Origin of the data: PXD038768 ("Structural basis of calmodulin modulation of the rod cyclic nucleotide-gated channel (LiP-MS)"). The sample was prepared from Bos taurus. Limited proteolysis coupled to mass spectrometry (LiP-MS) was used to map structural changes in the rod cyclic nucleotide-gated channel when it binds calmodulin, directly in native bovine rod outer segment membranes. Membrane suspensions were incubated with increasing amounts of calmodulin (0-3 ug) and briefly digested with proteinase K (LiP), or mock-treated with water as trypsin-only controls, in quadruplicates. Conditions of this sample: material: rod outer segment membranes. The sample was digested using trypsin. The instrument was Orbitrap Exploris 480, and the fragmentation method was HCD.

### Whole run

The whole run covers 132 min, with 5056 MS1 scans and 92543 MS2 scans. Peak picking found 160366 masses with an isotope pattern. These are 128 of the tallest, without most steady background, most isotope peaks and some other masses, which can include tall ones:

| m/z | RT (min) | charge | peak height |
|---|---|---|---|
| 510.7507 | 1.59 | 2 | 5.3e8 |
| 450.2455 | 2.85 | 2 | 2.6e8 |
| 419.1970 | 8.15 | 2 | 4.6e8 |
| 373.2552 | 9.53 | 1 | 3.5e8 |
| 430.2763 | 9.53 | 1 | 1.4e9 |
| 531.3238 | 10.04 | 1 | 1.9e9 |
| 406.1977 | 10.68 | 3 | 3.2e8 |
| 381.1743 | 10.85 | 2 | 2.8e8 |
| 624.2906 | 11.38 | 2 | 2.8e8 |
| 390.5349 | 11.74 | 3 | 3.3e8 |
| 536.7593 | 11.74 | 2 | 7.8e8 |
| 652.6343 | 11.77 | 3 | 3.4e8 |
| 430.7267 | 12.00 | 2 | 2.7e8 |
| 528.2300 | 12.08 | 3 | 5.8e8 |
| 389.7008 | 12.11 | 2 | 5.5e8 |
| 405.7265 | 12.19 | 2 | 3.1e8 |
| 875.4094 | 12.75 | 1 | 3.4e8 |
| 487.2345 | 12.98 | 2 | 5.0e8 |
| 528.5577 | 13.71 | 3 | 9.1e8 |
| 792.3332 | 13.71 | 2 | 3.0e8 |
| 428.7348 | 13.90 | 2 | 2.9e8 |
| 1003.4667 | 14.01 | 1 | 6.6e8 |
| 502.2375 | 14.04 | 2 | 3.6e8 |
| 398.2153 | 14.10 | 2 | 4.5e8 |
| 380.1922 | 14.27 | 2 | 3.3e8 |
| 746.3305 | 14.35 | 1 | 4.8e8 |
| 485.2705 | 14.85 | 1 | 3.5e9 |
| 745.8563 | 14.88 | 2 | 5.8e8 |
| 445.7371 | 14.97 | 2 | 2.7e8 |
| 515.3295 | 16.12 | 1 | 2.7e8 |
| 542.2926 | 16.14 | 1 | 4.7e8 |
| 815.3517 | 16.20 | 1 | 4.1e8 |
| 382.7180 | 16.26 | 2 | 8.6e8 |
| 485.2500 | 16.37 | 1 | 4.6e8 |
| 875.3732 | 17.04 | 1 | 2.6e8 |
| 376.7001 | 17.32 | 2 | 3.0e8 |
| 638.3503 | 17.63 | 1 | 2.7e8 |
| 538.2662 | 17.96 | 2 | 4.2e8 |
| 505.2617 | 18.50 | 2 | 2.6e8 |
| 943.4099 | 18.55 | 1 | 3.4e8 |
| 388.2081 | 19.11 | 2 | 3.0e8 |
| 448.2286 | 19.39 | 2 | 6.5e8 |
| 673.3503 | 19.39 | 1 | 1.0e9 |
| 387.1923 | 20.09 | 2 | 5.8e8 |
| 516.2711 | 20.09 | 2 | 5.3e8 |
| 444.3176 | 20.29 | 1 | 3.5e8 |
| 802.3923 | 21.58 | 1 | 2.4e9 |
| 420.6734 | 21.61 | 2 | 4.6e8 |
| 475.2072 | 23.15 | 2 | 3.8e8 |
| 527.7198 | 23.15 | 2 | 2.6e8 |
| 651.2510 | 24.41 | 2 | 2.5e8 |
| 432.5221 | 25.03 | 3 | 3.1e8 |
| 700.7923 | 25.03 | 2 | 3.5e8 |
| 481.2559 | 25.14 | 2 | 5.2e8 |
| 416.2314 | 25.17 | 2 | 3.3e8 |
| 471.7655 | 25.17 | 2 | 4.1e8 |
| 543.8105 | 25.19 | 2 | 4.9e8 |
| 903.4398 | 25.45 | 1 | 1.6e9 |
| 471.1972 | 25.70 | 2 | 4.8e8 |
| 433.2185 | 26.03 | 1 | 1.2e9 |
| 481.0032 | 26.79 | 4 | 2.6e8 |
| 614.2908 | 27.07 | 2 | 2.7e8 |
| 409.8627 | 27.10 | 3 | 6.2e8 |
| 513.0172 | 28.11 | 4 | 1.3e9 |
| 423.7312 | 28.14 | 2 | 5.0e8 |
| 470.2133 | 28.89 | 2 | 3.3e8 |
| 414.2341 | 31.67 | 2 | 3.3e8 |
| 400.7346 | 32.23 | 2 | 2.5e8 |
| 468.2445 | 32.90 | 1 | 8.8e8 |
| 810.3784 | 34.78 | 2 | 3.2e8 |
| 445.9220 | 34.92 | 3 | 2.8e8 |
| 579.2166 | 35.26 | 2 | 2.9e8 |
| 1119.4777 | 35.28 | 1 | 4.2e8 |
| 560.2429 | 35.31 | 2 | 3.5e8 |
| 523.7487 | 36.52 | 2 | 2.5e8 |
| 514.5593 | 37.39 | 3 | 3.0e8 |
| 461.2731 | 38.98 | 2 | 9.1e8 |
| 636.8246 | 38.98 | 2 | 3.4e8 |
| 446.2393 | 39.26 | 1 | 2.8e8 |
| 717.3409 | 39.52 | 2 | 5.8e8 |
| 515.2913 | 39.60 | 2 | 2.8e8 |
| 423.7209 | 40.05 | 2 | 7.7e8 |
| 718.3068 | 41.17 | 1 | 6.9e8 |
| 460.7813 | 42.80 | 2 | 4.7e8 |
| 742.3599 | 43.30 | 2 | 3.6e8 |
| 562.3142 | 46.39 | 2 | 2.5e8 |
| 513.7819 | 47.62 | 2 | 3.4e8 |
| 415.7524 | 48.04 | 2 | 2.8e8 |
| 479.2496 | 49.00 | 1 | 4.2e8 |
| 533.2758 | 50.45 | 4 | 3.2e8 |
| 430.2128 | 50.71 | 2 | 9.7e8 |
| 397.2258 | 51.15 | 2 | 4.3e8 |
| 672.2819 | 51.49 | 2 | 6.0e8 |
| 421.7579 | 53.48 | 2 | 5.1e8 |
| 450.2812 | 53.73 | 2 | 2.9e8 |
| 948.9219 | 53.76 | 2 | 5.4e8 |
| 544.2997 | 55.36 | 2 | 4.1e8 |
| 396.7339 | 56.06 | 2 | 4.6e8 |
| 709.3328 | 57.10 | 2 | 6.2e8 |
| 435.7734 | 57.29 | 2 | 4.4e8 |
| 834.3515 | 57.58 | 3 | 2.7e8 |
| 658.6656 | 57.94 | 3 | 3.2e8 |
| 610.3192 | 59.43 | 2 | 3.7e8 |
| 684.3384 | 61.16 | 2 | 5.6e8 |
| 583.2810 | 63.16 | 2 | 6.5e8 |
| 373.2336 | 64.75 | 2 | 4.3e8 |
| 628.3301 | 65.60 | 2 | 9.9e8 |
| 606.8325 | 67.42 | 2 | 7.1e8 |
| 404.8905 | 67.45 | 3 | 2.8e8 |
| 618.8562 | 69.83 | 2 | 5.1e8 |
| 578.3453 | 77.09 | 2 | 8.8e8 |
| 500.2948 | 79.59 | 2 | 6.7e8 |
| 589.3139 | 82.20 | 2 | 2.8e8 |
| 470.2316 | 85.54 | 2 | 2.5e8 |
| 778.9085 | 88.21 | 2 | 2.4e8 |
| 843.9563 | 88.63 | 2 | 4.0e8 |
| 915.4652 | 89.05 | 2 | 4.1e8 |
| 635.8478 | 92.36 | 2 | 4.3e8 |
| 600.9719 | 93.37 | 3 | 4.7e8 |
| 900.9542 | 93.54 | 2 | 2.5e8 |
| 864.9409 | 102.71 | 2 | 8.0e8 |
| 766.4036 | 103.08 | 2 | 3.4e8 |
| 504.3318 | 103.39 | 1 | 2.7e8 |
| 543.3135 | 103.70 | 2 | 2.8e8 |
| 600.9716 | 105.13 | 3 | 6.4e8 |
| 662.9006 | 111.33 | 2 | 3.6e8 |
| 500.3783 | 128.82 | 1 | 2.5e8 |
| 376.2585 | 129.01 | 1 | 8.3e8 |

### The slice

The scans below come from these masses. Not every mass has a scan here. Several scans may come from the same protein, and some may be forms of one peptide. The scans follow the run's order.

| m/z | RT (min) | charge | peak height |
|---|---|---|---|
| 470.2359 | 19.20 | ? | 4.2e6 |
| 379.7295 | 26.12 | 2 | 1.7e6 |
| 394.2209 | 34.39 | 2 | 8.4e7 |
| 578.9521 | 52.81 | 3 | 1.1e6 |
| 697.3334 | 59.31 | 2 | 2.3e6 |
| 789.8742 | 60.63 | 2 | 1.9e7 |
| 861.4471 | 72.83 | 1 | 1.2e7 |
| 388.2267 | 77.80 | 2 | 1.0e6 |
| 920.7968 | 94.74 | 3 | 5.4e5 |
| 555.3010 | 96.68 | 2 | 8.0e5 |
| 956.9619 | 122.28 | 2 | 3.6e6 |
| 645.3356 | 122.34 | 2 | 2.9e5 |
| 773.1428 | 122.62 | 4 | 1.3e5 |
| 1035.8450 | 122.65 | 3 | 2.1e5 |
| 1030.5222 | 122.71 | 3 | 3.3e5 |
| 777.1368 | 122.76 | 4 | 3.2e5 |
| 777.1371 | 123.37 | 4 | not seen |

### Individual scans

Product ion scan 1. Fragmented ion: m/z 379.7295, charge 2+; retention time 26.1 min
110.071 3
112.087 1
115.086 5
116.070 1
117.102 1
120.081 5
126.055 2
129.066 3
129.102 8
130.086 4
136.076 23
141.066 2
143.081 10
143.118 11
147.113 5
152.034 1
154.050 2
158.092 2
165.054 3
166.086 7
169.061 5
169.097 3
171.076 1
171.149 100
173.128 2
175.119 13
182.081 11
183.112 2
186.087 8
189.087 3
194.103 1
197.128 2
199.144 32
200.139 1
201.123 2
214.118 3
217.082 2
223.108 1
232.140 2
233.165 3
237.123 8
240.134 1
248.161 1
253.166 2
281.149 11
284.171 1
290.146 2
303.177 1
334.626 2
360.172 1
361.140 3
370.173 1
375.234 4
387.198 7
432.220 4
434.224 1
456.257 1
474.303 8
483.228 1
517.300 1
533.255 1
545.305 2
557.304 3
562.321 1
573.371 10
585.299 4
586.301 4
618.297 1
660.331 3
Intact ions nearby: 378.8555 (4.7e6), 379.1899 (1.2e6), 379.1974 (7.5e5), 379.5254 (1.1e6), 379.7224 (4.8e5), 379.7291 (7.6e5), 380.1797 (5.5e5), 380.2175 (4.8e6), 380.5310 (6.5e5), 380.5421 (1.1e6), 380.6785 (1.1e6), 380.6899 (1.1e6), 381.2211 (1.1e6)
Rank 1: GQVVTVR
Assignment confidence: 90%
Fragment matches: 175.119 = y_1+; 573.371 = y_5+; 474.303 = y_4+; 186.087 = b_2+; 169.061 = b_2-NH3+; 375.234 = y_3+; 158.092 = a_2+; 112.087 = immonium R-NH3

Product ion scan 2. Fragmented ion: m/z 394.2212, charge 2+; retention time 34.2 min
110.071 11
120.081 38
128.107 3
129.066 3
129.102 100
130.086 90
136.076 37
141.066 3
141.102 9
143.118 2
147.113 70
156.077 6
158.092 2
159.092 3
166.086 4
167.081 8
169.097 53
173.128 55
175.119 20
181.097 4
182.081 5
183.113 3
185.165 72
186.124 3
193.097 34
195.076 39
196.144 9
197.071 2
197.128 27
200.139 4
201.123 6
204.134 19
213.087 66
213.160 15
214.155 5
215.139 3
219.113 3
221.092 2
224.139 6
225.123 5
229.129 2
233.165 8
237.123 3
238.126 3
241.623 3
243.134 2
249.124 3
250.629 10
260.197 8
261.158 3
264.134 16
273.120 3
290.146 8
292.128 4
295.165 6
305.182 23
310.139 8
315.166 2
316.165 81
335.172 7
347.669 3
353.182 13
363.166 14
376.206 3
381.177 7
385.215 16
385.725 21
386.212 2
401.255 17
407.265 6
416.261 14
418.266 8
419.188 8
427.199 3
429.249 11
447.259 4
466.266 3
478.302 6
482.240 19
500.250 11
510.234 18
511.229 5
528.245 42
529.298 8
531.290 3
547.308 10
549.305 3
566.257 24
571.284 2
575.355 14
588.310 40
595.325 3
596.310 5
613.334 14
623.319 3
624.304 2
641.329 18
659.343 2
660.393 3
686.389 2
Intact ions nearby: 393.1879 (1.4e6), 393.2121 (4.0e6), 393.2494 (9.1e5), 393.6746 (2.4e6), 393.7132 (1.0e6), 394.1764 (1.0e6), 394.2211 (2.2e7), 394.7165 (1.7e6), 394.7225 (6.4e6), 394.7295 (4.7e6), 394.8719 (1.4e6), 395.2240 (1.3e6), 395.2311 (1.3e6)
Rank 1: (-17.03)-QTPAFLK
Assignment confidence: 99%
Fragment matches: 129.102 = y_1-H2O+; 130.086 = y_1-NH3+; 316.165 = int(PAF); 147.113 = y_1+; 213.087 = b_2+; 528.245 = b_5+; 195.076 = b_2-H2O+; 120.081 = immonium F; 641.329 = b_6+; 510.234 = b_5-H2O+; 385.215 = prec-H2O++; 575.355 = y_5+; 363.166 = b_4-H2O+; 613.334 = a_6+; 353.182 = a_4+; 429.249 = int(PAFL); 500.250 = a_5+; 260.197 = y_2+; 310.139 = b_3+; 381.177 = b_4+; 407.265 = y_3+; 478.302 = y_4+; 292.128 = b_3-H2O+; 623.319 = b_6-H2O+; 624.304 = b_6-NH3+

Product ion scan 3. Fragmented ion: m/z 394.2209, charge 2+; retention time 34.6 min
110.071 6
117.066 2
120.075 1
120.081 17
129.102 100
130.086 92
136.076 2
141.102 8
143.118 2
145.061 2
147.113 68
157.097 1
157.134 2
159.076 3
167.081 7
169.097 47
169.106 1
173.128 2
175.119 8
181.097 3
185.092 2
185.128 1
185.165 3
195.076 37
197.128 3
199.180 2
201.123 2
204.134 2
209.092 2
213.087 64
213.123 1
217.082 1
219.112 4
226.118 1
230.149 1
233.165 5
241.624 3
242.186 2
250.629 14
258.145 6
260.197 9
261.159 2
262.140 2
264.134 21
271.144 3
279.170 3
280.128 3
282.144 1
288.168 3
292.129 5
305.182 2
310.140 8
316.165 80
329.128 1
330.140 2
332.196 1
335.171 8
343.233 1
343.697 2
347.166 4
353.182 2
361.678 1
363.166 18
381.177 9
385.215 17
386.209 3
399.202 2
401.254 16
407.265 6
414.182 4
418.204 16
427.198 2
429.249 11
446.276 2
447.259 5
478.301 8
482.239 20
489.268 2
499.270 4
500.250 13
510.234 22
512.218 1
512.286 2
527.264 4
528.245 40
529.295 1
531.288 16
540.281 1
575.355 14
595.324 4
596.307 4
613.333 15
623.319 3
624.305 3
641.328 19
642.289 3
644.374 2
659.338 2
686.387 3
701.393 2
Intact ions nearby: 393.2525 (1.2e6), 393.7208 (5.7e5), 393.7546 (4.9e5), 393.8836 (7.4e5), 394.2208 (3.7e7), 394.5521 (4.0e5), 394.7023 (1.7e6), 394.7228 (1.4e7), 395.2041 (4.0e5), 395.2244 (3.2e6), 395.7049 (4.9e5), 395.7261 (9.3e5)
Same precursor as scan 2 and at about the same time. Shared peaks include scan 2's b_4+, b_5+, b_6+, y_1+, y_2+, y_3+, y_4+ and y_5+.
Rank 1: (-17.03)-QTPAFLK
Assignment confidence: 98%
Fragment matches: 129.102 = y_1-H2O+; 130.086 = y_1-NH3+; 316.165 = int(PAF); 147.113 = y_1+; 213.087 = b_2+; 169.097 = int(PA); 528.245 = b_5+; 195.076 = b_2-H2O+; 510.234 = b_5-H2O+; 641.328 = b_6+; 363.166 = b_4-H2O+; 385.215 = prec-H2O++; 120.081 = immonium F; 613.333 = a_6+; 575.355 = y_5+; 500.250 = a_5+; 429.249 = int(PAFL); 260.197 = y_2+; 381.177 = b_4+; 310.140 = b_3+; 141.102 = int(PA-CO); 478.301 = y_4+; 407.265 = y_3+; 233.165 = int(FL-CO); 292.129 = b_3-H2O+; 219.112 = int(AF); 624.305 = b_6-NH3+; 623.319 = b_6-H2O+; 261.159 = int(FL); 353.182 = a_4+; 185.092 = a_2+; 242.186 = y_2-H2O+; 332.196 = int(AFL); 282.144 = a_3+

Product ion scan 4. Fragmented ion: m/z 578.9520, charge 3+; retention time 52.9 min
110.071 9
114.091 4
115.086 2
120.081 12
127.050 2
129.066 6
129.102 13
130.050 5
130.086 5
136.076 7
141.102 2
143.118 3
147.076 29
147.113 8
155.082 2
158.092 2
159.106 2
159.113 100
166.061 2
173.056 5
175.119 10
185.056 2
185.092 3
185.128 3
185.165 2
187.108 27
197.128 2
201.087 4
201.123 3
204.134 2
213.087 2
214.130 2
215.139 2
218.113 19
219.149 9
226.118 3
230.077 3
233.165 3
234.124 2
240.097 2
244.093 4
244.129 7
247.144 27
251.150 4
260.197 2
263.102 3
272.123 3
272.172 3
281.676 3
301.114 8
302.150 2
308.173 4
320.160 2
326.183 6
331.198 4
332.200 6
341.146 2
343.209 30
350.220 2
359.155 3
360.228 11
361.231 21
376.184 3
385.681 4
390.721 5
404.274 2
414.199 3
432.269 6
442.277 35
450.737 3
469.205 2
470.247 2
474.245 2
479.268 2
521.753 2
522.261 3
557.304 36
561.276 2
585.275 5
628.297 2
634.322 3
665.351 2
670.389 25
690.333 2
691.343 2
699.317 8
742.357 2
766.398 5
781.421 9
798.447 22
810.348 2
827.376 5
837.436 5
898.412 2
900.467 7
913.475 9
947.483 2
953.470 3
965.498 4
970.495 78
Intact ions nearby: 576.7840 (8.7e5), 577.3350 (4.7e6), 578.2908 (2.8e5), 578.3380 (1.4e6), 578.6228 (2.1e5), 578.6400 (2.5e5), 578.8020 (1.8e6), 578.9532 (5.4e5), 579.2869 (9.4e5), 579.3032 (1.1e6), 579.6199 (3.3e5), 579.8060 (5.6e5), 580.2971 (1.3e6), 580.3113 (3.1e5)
Rank 1: RGQQDNAGAATEEFIK
Assignment confidence: 90%
Fragment matches: 129.102 = y_1-H2O+; 120.081 = immonium F; 699.317 = b_6+; 147.113 = y_1+; 837.436 = y_7+; 827.376 = b_8+; 766.398 = y_6+; 130.086 = y_1-NH3+; 585.275 = b_5+; 385.681 = b_7++; 965.498 = y_9+; 665.351 = y_5+; 810.348 = b_8-NH3+; 204.134 = y_3++; 947.483 = y_9-H2O+; 474.245 = y_9-H2O++; 898.412 = b_9+; 260.197 = y_2+; 470.247 = b_4+; 214.130 = b_2+

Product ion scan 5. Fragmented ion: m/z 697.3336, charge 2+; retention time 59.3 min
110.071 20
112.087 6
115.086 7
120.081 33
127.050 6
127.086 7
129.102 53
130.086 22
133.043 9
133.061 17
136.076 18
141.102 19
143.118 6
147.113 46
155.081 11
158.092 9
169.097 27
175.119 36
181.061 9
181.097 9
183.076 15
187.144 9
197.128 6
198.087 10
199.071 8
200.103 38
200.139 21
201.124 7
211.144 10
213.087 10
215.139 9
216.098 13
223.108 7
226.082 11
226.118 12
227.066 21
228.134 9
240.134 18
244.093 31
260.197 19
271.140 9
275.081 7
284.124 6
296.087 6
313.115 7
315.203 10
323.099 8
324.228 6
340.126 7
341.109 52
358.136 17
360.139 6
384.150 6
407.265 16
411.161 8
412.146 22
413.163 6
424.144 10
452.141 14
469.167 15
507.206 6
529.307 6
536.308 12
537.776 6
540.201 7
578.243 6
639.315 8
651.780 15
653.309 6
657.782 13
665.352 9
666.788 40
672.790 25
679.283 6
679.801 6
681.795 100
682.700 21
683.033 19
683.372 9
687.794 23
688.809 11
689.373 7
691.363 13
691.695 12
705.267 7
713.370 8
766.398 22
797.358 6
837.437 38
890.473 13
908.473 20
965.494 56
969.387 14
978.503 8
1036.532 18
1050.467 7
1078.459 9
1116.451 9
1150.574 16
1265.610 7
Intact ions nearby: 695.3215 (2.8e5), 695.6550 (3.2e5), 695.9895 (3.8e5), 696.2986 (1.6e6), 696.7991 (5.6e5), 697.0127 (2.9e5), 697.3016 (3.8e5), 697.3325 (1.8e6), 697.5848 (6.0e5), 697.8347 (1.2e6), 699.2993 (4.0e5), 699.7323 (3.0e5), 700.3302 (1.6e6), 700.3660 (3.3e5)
Relative to scan 4, the neutral mass is about 341.18 Da lighter. Shared peaks include that scan's y_1+, y_2+, y_5+, y_6+, y_7+ and y_9+. Shifted by that mass: that scan's b_5+ to 244.093 (b_2+ here), b_6+ to 358.136 (b_3+ here).
Rank 1: QDNAGAATEEFIK
Assignment confidence: 99%
Fragment matches: 965.494 = y_9+; 129.102 = y_1-H2O+; 341.109 = b_3-NH3+; 147.113 = y_1+; 200.103 = int(AGA); 837.437 = y_7+; 120.081 = immonium F; 244.093 = b_2+; 412.146 = b_4-NH3+; 766.398 = y_6+; 130.086 = y_1-NH3+; 227.066 = b_2-NH3+; 908.473 = y_8+; 260.197 = y_2+; 1036.532 = y_10+; 358.136 = b_3+; 1150.574 = y_11+; 407.265 = y_3+; 469.167 = b_5-NH3+; 969.387 = b_10-H2O+; 216.098 = a_2+; 536.308 = y_4+; 226.082 = b_2-H2O+; 665.352 = y_5+; 1116.451 = b_11-H2O+; 271.140 = int(AGAA); 411.161 = b_4-H2O+; 340.126 = b_3-H2O+; 540.201 = b_6-NH3+; 1265.610 = y_12+; 507.206 = int(TEEF); 360.139 = int(TEE)

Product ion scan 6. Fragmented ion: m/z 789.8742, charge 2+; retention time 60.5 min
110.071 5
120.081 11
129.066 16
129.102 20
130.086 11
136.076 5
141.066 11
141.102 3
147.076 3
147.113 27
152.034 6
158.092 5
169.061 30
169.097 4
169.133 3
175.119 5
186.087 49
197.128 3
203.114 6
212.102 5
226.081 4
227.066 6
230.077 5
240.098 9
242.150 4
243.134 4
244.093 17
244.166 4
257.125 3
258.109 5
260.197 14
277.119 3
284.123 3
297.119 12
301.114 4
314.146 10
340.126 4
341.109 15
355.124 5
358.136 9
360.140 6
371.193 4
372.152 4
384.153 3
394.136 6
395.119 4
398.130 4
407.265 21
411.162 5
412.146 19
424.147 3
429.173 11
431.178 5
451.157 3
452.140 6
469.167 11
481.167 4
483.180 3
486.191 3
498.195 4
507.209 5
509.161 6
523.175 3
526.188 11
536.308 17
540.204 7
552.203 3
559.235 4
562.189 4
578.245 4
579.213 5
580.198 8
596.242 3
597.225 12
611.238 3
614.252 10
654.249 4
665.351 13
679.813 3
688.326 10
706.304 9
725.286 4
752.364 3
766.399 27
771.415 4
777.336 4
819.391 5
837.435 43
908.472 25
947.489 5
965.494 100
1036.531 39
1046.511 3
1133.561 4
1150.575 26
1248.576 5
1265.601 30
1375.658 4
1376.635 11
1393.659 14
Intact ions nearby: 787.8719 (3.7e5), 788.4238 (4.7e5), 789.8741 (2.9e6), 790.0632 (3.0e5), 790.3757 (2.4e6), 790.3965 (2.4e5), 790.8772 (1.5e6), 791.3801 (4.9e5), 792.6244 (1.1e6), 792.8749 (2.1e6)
Relative to scan 4, the neutral mass is about 156.10 Da lighter. The peaks in common include that scan's y_1+, y_2+, y_5+, y_6+, y_7+ and y_9+. Moved by the same mass: that scan's b_4+ to 314.146 (b_3+ here), b_5+ to 429.173 (b_4+ here).
Rank 1: GQQDNAGAATEEFIK
Assignment confidence: 99%
Fragment matches: 965.494 = y_9+; 186.087 = b_2+; 837.435 = y_7+; 1036.531 = y_10+; 1265.601 = y_12+; 169.061 = b_2-NH3+; 766.399 = y_6+; 147.113 = y_1+; 1150.575 = y_11+; 908.472 = y_8+; 407.265 = y_3+; 129.102 = y_1-H2O+; 412.146 = b_4-NH3+; 536.308 = y_4+; 244.093 = int(QD); 129.066 = int(AG); 260.197 = y_2+; 1393.659 = y_13+; 665.351 = y_5+; 297.119 = b_3-NH3+; 597.225 = b_6-NH3+; 429.173 = b_4+; 1376.635 = y_13-NH3+; 130.086 = y_1-NH3+; 120.081 = immonium F; 526.188 = b_5-NH3+; 314.146 = b_3+; 614.252 = b_6+; 688.326 = y_13-H2O++; 358.136 = int(QDN); 360.140 = int(TEE); 507.209 = int(TEEF); 947.489 = y_9-H2O+; 411.162 = b_4-H2O+; 1248.576 = y_12-NH3+; 158.092 = a_2+; 230.077 = int(DN); 431.178 = int(ATEE); 301.114 = int(DNA); 1375.658 = y_13-H2O+; 725.286 = b_8-NH3+; 372.152 = int(QQD); 654.249 = b_7-NH3+; 257.125 = int(QQ); 486.191 = int(QQDN); 752.364 = y_14-H2O++; 596.242 = b_6-H2O+; 277.119 = int(EF)

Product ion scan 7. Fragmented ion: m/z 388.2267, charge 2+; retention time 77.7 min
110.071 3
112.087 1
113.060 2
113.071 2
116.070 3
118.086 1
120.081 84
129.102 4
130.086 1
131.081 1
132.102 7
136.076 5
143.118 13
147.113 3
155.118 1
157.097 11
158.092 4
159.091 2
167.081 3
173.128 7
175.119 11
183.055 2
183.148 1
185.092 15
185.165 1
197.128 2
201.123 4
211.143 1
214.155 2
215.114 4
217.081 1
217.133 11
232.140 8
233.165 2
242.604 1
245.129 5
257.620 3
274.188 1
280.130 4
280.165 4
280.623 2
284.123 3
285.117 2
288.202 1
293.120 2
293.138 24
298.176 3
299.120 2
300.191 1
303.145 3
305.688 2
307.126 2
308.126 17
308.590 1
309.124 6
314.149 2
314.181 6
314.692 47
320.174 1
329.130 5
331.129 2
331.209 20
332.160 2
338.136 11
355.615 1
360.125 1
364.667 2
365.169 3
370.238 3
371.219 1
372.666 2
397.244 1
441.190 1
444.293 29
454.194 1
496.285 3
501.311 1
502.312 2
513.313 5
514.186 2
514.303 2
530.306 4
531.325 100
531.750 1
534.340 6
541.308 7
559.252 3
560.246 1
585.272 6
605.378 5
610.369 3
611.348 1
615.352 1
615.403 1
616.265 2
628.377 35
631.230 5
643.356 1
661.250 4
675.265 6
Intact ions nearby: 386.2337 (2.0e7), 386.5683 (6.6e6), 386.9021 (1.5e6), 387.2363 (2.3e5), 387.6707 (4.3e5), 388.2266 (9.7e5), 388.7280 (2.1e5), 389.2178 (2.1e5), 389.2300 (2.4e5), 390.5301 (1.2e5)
Rank 1: unidentified

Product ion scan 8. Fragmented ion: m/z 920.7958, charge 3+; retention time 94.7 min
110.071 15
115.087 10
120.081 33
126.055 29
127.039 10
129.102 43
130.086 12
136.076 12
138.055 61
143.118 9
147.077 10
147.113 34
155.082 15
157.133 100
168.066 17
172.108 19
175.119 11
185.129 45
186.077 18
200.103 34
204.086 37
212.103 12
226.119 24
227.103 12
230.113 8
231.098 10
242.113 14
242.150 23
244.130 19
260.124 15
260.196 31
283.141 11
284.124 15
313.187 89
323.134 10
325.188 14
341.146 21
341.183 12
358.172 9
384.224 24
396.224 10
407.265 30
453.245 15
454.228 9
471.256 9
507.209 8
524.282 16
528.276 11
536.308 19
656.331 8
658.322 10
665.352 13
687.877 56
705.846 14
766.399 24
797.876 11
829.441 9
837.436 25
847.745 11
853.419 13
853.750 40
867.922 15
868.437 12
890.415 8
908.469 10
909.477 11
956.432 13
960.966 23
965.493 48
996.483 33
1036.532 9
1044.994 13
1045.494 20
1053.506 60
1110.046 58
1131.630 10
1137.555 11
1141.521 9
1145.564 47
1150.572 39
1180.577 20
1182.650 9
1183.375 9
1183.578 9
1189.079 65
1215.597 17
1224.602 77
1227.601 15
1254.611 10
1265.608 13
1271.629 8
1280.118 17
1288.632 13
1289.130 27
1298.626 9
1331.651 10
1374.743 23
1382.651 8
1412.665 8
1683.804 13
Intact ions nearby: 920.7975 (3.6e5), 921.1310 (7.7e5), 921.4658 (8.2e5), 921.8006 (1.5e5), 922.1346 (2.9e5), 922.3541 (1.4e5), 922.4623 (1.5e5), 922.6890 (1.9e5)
Compared with scan 4, the neutral mass is about 1025.53 Da heavier. The peaks in common include that scan's y_1+, y_2+, y_5+, y_6+, y_7+ and y_9+.
Rank 1: ALQASALNAWRGQQDNAGAATEEFIK
Assignment confidence: 99%
Fragment matches: 157.133 = a_2+; 313.187 = b_3+; 1224.602 = y_23++; 1189.079 = y_22++; 1053.506 = y_19++; 1110.046 = y_20++; 965.493 = y_9+; 1145.564 = y_21++; 185.129 = b_2+; 129.102 = y_1-H2O+; 1150.572 = y_11+; 147.113 = y_1+; 200.103 = int(QA); 120.081 = immonium F; 996.483 = y_18++; 260.196 = y_2+; 407.265 = y_3+; 1289.130 = y_24++ iso1; 837.436 = y_7+; 226.119 = int(AAT-H2O); 766.399 = y_6+; 384.224 = b_4+; 960.966 = y_17++; 242.150 = int(LQ); 1045.494 = y_19-NH3++ iso1; 1180.577 = y_22-NH3++; 536.308 = y_4+; 244.130 = int(AAT); 172.108 = int(QA-CO); 1280.118 = y_24-NH3++; 1215.597 = y_23-H2O++; 524.282 = b_6-H2O+; 867.922 = y_16++; 453.245 = b_5-H2O+; 1265.608 = y_12+; 1044.994 = y_19-NH3++; 1288.632 = y_24++; 665.352 = y_5+; 130.086 = y_1-NH3+; 212.103 = int(ASA-H2O); 909.477 = y_8+ iso1; 908.469 = y_8+; 231.098 = int(TE); 471.256 = b_5+; 1036.532 = y_10+; 454.228 = b_5-NH3+; 358.172 = int(QASA); 1298.626 = b_25-H2O++; 507.209 = int(TEEF); 230.113 = int(ASA)

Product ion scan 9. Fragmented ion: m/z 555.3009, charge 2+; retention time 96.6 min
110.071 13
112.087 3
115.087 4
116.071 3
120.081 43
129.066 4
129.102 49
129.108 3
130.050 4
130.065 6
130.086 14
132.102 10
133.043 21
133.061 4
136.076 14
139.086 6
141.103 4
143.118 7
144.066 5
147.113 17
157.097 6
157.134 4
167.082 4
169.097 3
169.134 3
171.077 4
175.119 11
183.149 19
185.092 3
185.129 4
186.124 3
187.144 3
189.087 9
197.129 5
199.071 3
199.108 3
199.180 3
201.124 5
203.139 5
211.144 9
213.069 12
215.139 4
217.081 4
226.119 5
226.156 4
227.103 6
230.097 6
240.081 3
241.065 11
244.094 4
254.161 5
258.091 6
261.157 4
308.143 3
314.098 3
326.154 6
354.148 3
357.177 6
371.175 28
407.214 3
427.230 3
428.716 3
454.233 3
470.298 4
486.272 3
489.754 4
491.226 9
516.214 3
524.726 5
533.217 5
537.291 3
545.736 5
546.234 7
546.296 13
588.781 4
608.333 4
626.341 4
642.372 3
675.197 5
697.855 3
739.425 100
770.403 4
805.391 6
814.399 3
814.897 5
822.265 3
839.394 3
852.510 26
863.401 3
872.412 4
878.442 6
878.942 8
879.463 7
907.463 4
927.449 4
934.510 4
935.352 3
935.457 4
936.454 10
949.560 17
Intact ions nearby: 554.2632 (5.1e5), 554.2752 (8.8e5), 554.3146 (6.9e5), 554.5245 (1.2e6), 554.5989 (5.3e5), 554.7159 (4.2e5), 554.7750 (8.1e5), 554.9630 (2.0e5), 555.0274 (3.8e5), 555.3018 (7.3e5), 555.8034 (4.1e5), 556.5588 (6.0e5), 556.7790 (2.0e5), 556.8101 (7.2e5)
Rank 1: C(+57.02)PLPRPWAL
Assignment confidence: 99%
Fragment matches: 739.425 = y_6+; 371.175 = b_3+; 852.510 = y_7+; 133.043 = a_1+; 949.560 = y_8+; 546.296 = prec-H2O++; 132.102 = y_1+; 879.463 = a_7+; 258.091 = b_2+; 230.097 = a_2+; 203.139 = y_2+; 185.129 = y_2-H2O+; 489.754 = b_8++; 608.333 = int(PRPWA); 907.463 = b_7+; 240.081 = b_2-H2O+; 537.291 = int(PRPW); 642.372 = y_5+; 486.272 = y_4+; 454.233 = b_7++; 112.087 = immonium R-NH3

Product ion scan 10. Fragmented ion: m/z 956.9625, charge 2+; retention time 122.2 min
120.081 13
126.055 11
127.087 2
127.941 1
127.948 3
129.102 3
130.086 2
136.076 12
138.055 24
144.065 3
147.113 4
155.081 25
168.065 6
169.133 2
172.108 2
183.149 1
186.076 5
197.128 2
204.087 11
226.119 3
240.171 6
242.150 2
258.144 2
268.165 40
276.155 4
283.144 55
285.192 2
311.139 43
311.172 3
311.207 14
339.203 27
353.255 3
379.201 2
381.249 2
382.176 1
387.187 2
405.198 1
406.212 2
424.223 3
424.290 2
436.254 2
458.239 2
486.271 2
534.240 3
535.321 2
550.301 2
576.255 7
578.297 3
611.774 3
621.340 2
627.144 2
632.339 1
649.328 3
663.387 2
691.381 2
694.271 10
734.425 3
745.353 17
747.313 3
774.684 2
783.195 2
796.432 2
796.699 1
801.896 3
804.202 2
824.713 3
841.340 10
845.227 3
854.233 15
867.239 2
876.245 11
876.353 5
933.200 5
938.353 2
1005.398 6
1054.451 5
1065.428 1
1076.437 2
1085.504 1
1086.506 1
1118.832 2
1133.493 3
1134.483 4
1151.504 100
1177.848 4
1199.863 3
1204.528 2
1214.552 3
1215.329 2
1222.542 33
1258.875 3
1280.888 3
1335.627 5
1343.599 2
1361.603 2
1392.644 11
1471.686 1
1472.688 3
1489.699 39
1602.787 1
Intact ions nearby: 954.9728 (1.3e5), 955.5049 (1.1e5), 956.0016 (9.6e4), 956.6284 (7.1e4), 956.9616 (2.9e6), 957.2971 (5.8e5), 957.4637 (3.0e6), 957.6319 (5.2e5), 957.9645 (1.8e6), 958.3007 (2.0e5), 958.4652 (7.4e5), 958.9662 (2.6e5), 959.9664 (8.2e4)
Rank 1: none found

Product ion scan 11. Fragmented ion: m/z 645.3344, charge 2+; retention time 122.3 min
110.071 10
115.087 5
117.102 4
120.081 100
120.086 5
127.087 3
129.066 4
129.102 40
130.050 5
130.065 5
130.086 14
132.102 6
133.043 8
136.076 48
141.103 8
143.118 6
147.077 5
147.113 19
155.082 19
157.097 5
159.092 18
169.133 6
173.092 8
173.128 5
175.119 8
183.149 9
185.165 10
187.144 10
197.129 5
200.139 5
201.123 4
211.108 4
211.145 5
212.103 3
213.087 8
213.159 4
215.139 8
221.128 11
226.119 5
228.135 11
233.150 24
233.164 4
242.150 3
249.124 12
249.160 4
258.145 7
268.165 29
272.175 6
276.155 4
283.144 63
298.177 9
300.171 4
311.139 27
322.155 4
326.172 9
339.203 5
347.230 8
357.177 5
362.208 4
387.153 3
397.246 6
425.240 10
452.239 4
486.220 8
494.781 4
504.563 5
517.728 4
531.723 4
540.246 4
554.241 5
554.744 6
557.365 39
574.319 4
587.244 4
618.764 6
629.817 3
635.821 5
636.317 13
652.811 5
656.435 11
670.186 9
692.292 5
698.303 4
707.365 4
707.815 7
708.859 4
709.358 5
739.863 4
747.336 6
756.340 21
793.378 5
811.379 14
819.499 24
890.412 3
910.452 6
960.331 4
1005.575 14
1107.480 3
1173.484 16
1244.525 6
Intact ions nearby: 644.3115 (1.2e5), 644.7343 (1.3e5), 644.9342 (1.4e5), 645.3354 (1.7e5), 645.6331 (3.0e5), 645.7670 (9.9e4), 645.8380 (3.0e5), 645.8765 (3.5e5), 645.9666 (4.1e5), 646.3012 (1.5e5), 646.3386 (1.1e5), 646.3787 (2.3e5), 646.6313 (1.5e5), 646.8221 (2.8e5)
Rank 1: VQEEPDLVFTL
Assignment confidence: 95%
Fragment matches: 120.081 = immonium F; 233.150 = y_2+; 811.379 = b_7+; 228.135 = b_2+; 425.240 = int(PDLV); 326.172 = int(PDL); 215.139 = y_2-H2O+; 486.220 = b_4+; 132.102 = y_1+; 910.452 = b_8+; 200.139 = a_2+; 793.378 = b_7-H2O+; 357.177 = b_3+; 698.303 = b_6+; 362.208 = y_3-H2O+; 211.108 = b_2-NH3+; 387.153 = int(QEE)

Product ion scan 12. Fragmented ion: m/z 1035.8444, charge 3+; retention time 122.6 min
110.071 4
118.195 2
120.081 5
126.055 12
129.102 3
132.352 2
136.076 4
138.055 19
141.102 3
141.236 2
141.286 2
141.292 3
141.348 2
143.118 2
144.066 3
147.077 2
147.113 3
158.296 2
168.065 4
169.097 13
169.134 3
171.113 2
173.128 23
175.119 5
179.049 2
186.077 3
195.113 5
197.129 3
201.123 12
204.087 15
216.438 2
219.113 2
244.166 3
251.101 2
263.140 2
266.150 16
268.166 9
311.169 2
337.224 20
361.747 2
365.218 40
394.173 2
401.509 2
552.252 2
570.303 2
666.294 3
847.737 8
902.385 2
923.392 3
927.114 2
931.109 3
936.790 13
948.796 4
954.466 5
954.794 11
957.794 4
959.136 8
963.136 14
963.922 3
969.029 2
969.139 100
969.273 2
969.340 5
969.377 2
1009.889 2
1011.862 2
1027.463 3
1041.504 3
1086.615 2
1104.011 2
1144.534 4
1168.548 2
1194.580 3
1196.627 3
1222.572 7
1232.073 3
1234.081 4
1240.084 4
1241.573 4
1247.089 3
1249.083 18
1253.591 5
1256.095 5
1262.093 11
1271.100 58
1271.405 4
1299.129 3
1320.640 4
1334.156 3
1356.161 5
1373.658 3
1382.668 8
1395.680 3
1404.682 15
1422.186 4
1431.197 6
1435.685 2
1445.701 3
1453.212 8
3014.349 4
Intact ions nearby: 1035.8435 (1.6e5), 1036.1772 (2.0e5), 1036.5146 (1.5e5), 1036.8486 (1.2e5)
Rank 1: TVPPAVPGVTFLSGGQSEEEASLNLNAINR with a calcium ion in place of two protons (+37.947 Da); the site is not settled
Assignment confidence: 40%
Fragment matches: 969.139 = y_28+++; 1271.100 = y_24++; 365.218 = int(VPPA); 173.128 = a_2+; 266.150 = int(PPA); 1404.682 = y_27++; 936.790 = y_27+++; 201.123 = b_2+; 1262.093 = y_24-H2O++; 268.166 = int(PAV); 1453.212 = y_28++; 1222.572 = y_23++; 120.081 = immonium F; 1356.161 = y_26++; 175.119 = y_1+; 1144.534 = y_21++; 1320.640 = y_25++; 963.922 = y_18++; 1395.680 = y_27-H2O++; 1196.627 = y_11-H2O+; 570.303 = y_5-NH3+

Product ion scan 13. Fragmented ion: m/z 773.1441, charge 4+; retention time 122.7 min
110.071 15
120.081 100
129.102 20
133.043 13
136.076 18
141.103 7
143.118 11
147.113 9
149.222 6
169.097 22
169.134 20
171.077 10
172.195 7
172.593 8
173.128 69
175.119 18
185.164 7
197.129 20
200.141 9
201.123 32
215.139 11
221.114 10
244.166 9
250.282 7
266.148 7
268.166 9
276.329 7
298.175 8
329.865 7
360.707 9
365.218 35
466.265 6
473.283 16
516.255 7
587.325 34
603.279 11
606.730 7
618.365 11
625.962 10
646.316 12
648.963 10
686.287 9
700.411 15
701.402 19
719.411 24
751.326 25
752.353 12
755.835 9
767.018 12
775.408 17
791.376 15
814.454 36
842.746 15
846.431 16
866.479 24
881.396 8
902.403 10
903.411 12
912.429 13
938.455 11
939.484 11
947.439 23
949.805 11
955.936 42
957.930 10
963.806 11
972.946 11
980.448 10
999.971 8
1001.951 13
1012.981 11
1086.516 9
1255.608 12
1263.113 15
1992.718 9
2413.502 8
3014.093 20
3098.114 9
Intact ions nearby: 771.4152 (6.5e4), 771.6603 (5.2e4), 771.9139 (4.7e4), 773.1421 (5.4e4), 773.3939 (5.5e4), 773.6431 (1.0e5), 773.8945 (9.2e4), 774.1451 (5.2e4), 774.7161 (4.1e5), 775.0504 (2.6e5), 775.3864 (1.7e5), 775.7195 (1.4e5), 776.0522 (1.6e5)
Rank 1: TVPPAVPGVTFLSGGQSEEEASLNLNAINR with a sodium ion in place of a proton (+21.982 Da) (unlocalised)
Assignment confidence: 40%
Fragment matches: 120.081 = immonium F; 173.128 = a_2+; 955.936 = y_18++; 814.454 = y_7+; 365.218 = int(VPPA); 587.325 = y_5+; 201.123 = b_2+; 719.411 = b_8+; 947.439 = y_18-NH3++; 169.097 = int(PA); 169.134 = int(VP-CO); 197.129 = int(VP); 701.402 = b_8-H2O+; 175.119 = y_1+; 473.283 = y_4+; 1263.113 = y_24++; 791.376 = y_14++; 700.411 = y_6+; 912.429 = y_17++; 268.166 = int(PAV); 298.175 = b_3+; 266.148 = int(PPA); 141.103 = int(PA-CO); 466.265 = b_5+

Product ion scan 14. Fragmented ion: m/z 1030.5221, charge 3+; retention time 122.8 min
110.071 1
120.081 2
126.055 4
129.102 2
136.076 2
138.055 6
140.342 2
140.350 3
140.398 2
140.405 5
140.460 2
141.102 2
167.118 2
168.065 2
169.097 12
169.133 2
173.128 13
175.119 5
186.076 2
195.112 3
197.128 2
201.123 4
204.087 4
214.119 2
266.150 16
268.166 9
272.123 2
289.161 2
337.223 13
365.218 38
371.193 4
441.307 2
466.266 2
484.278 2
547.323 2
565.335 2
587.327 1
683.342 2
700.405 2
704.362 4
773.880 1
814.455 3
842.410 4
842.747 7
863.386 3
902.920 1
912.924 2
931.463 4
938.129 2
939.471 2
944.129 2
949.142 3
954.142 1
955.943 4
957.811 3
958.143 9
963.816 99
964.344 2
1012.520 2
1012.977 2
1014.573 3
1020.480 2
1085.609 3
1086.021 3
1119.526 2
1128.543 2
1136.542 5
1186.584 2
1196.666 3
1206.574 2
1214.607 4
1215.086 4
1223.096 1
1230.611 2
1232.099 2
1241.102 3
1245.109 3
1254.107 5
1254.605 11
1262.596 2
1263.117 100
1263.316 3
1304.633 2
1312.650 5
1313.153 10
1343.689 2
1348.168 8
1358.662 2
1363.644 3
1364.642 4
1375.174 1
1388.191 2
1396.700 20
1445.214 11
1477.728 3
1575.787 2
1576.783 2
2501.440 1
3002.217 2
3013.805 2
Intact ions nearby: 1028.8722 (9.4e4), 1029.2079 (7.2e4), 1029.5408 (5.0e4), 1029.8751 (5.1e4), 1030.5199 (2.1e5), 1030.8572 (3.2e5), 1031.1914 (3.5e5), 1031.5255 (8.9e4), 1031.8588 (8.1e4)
Rank 1: TVPPAVPGVTFLSGGQSEEEASLNLNAINR plus a sodium ion in place of a proton (+21.982 Da), site not determined
Assignment confidence: 90%
Fragment matches: 1263.117 = y_24++; 963.816 = y_28+++; 365.218 = int(VPPA); 1396.700 = y_27++; 266.150 = int(PPA); 173.128 = a_2+; 1254.605 = y_24-NH3++; 1445.214 = y_28++; 1313.153 = y_25++ iso1; 268.166 = int(PAV); 1348.168 = y_26++; 175.119 = y_1+; 1136.542 = y_21++; 1312.650 = y_25++; 1254.107 = y_24-H2O++; 955.943 = y_18++; 931.463 = y_27+++; 201.123 = b_2+; 1086.021 = y_20++; 1085.609 = y_10+; 1014.573 = y_9+; 814.455 = y_7+; 565.335 = b_6+; 1388.191 = y_27-NH3++; 1343.689 = y_12+; 289.161 = y_2+; 120.081 = immonium F; 547.323 = b_6-H2O+; 466.266 = b_5+; 700.405 = y_6+; 587.327 = y_5+

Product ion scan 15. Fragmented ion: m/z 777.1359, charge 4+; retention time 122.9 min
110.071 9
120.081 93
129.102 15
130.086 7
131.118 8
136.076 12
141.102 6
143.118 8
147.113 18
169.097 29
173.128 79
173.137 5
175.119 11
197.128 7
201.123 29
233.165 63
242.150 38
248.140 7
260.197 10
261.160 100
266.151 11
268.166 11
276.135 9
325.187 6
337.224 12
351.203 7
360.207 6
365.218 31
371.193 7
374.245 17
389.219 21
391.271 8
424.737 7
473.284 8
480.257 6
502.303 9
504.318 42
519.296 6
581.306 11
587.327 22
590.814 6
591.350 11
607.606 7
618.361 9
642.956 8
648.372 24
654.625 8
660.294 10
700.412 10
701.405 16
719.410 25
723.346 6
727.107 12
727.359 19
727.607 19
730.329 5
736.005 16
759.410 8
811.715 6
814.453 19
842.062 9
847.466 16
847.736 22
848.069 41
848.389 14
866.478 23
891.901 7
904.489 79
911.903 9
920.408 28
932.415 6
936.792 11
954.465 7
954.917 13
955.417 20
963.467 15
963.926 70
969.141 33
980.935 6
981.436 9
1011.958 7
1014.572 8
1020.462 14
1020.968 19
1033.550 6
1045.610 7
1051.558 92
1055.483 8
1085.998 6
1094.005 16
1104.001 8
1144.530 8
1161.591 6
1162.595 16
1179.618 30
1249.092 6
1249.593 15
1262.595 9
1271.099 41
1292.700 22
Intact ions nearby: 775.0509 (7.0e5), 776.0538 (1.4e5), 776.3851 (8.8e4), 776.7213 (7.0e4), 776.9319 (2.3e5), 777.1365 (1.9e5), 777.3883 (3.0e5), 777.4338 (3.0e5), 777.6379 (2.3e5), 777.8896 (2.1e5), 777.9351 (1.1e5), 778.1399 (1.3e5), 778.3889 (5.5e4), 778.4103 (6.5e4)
Relative to scan 14, the neutral mass is about 15.97 Da heavier. The peaks in common include scan 14's b_2+, y_1+, y_5+, y_6+, y_7+ and y_9+. Shifted by that mass, divided by the ion's charge: scan 14's y_18++ to 963.926, y_20++ to 1094.005, y_21++ to 1144.530, y_24++ to 1271.099.
Rank 1: TVPPAVPGVTFLSGGQSEEEASLNLNAINR, carrying a potassium ion in place of a proton (+37.956 Da) at an undetermined site
Assignment confidence: 90%
Fragment matches: 120.081 = immonium F; 173.128 = a_2+; 963.926 = y_18++; 1271.099 = y_24++; 365.218 = int(VPPA); 201.123 = b_2+; 920.408 = y_17++; 719.410 = b_8+; 587.327 = y_5+; 955.417 = y_18-NH3++; 1020.968 = y_19++ iso1; 727.359 = y_28++++ iso1; 727.607 = y_28++++ iso2; 814.453 = y_7+; 1094.005 = y_20++; 701.405 = b_8-H2O+; 1020.462 = y_19++; 954.917 = y_18-H2O++; 727.107 = y_28++++; 268.166 = int(PAV); 266.151 = int(PPA); 175.119 = y_1+; 700.412 = y_6+; 911.903 = y_17-NH3++; 1262.595 = y_24-NH3++; 1014.572 = y_9+; 473.284 = y_4+; 1144.530 = y_21++; 891.901 = y_16++; 1011.958 = y_19-NH3++; 519.296 = int(PPAVPG); 325.187 = int(AVPG)

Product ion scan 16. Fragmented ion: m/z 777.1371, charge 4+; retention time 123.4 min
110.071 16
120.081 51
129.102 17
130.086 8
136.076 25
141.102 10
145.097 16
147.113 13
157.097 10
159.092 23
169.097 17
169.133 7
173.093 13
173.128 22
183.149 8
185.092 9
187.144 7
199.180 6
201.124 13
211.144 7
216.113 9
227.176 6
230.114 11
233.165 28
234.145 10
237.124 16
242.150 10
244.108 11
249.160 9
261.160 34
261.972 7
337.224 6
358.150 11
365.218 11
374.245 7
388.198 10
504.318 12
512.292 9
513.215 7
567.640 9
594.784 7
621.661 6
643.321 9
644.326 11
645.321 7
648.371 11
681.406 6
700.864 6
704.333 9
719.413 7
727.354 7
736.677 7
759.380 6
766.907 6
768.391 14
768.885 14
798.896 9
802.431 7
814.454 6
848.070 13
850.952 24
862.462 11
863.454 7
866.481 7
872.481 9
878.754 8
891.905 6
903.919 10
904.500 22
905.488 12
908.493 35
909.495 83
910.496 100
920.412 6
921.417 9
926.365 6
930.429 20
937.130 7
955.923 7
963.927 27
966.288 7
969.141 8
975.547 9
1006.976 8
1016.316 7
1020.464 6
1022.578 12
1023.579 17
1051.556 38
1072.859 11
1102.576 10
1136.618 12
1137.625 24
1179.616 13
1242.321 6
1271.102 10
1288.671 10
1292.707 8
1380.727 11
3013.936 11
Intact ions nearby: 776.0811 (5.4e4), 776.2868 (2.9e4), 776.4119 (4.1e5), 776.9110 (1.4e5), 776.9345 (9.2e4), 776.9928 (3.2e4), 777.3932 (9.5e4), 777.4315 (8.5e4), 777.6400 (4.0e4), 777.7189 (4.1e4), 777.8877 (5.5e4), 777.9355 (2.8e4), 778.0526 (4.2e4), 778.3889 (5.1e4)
Rank 1: TVPPAVPGVTFLSGGQSEEEASLNLNAINR, carrying a potassium ion in place of a proton (+37.956 Da) at an undetermined site
Assignment confidence: 40%
Fragment matches: 910.496 = y_8-NH3+; 120.081 = immonium F; 963.927 = y_18++; 173.128 = a_2+; 201.124 = b_2+; 1380.727 = b_15+; 1271.102 = y_24++; 719.413 = b_8+; 1020.464 = y_19++; 891.905 = y_16++; 814.454 = y_7+; 920.412 = y_17++

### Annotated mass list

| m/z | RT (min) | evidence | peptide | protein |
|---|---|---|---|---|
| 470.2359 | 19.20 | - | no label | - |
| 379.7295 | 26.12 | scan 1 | GQVVTVR | FKBP8 |
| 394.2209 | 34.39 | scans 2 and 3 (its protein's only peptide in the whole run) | (-17.03)-QTPAFLK | NWD2 (rests on one peptide) |
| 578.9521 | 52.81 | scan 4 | RGQQDNAGAATEEFIK | ALDOC |
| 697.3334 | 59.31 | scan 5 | QDNAGAATEEFIK | ALDOC |
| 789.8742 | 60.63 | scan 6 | GQQDNAGAATEEFIK | ALDOC |
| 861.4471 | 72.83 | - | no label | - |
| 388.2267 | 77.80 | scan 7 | no label | - |
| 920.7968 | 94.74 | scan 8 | ALQASALNAWRGQQDNAGAATEEFIK | ALDOC |
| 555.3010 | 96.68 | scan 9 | C(+57.02)PLPRPWAL | ALDOC |
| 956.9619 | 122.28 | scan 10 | no label | - |
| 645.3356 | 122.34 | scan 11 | VQEEPDLVFTL | FKBP8 |
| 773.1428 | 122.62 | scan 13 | TVPPAVPGVTFLSGGQSEEEASLNLNAINR plus a sodium ion in place of a proton (+21.982 Da), site not determined (only a guess) | ALDOC, if the peptide is right |
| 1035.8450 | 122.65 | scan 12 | TVPPAVPGVTFLSGGQSEEEASLNLNAINR with a calcium ion in place of two protons (+37.947 Da); the site is not settled (only a guess) | ALDOC, if the peptide is right |
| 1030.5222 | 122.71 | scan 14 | TVPPAVPGVTFLSGGQSEEEASLNLNAINR with a sodium ion in place of a proton (+21.982 Da); the site is not settled | ALDOC |
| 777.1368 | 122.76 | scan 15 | TVPPAVPGVTFLSGGQSEEEASLNLNAINR, carrying a potassium ion in place of a proton (+37.956 Da) at an undetermined site | ALDOC |
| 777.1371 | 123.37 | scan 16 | TVPPAVPGVTFLSGGQSEEEASLNLNAINR plus a potassium ion in place of a proton (+37.956 Da), site not determined (only a guess) | ALDOC, if the peptide is right |

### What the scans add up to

- Scans 1 and 11: 2 peptides of peptidylprolyl isomerase (FKBP8, A0A3Q1LK42). These scans cover residues 153-159 and 170-180 of its 445 residues.
- Scans 4, 5, 6, 8, 9, 14 and 15: 6 peptides of Fructose-bisphosphate aldolase (ALDOC, A0A3S5ZPB0). These scans cover residues 406-444 and 451-476 of its 510 residues. Scans 12, 13 and 16 may belong here too.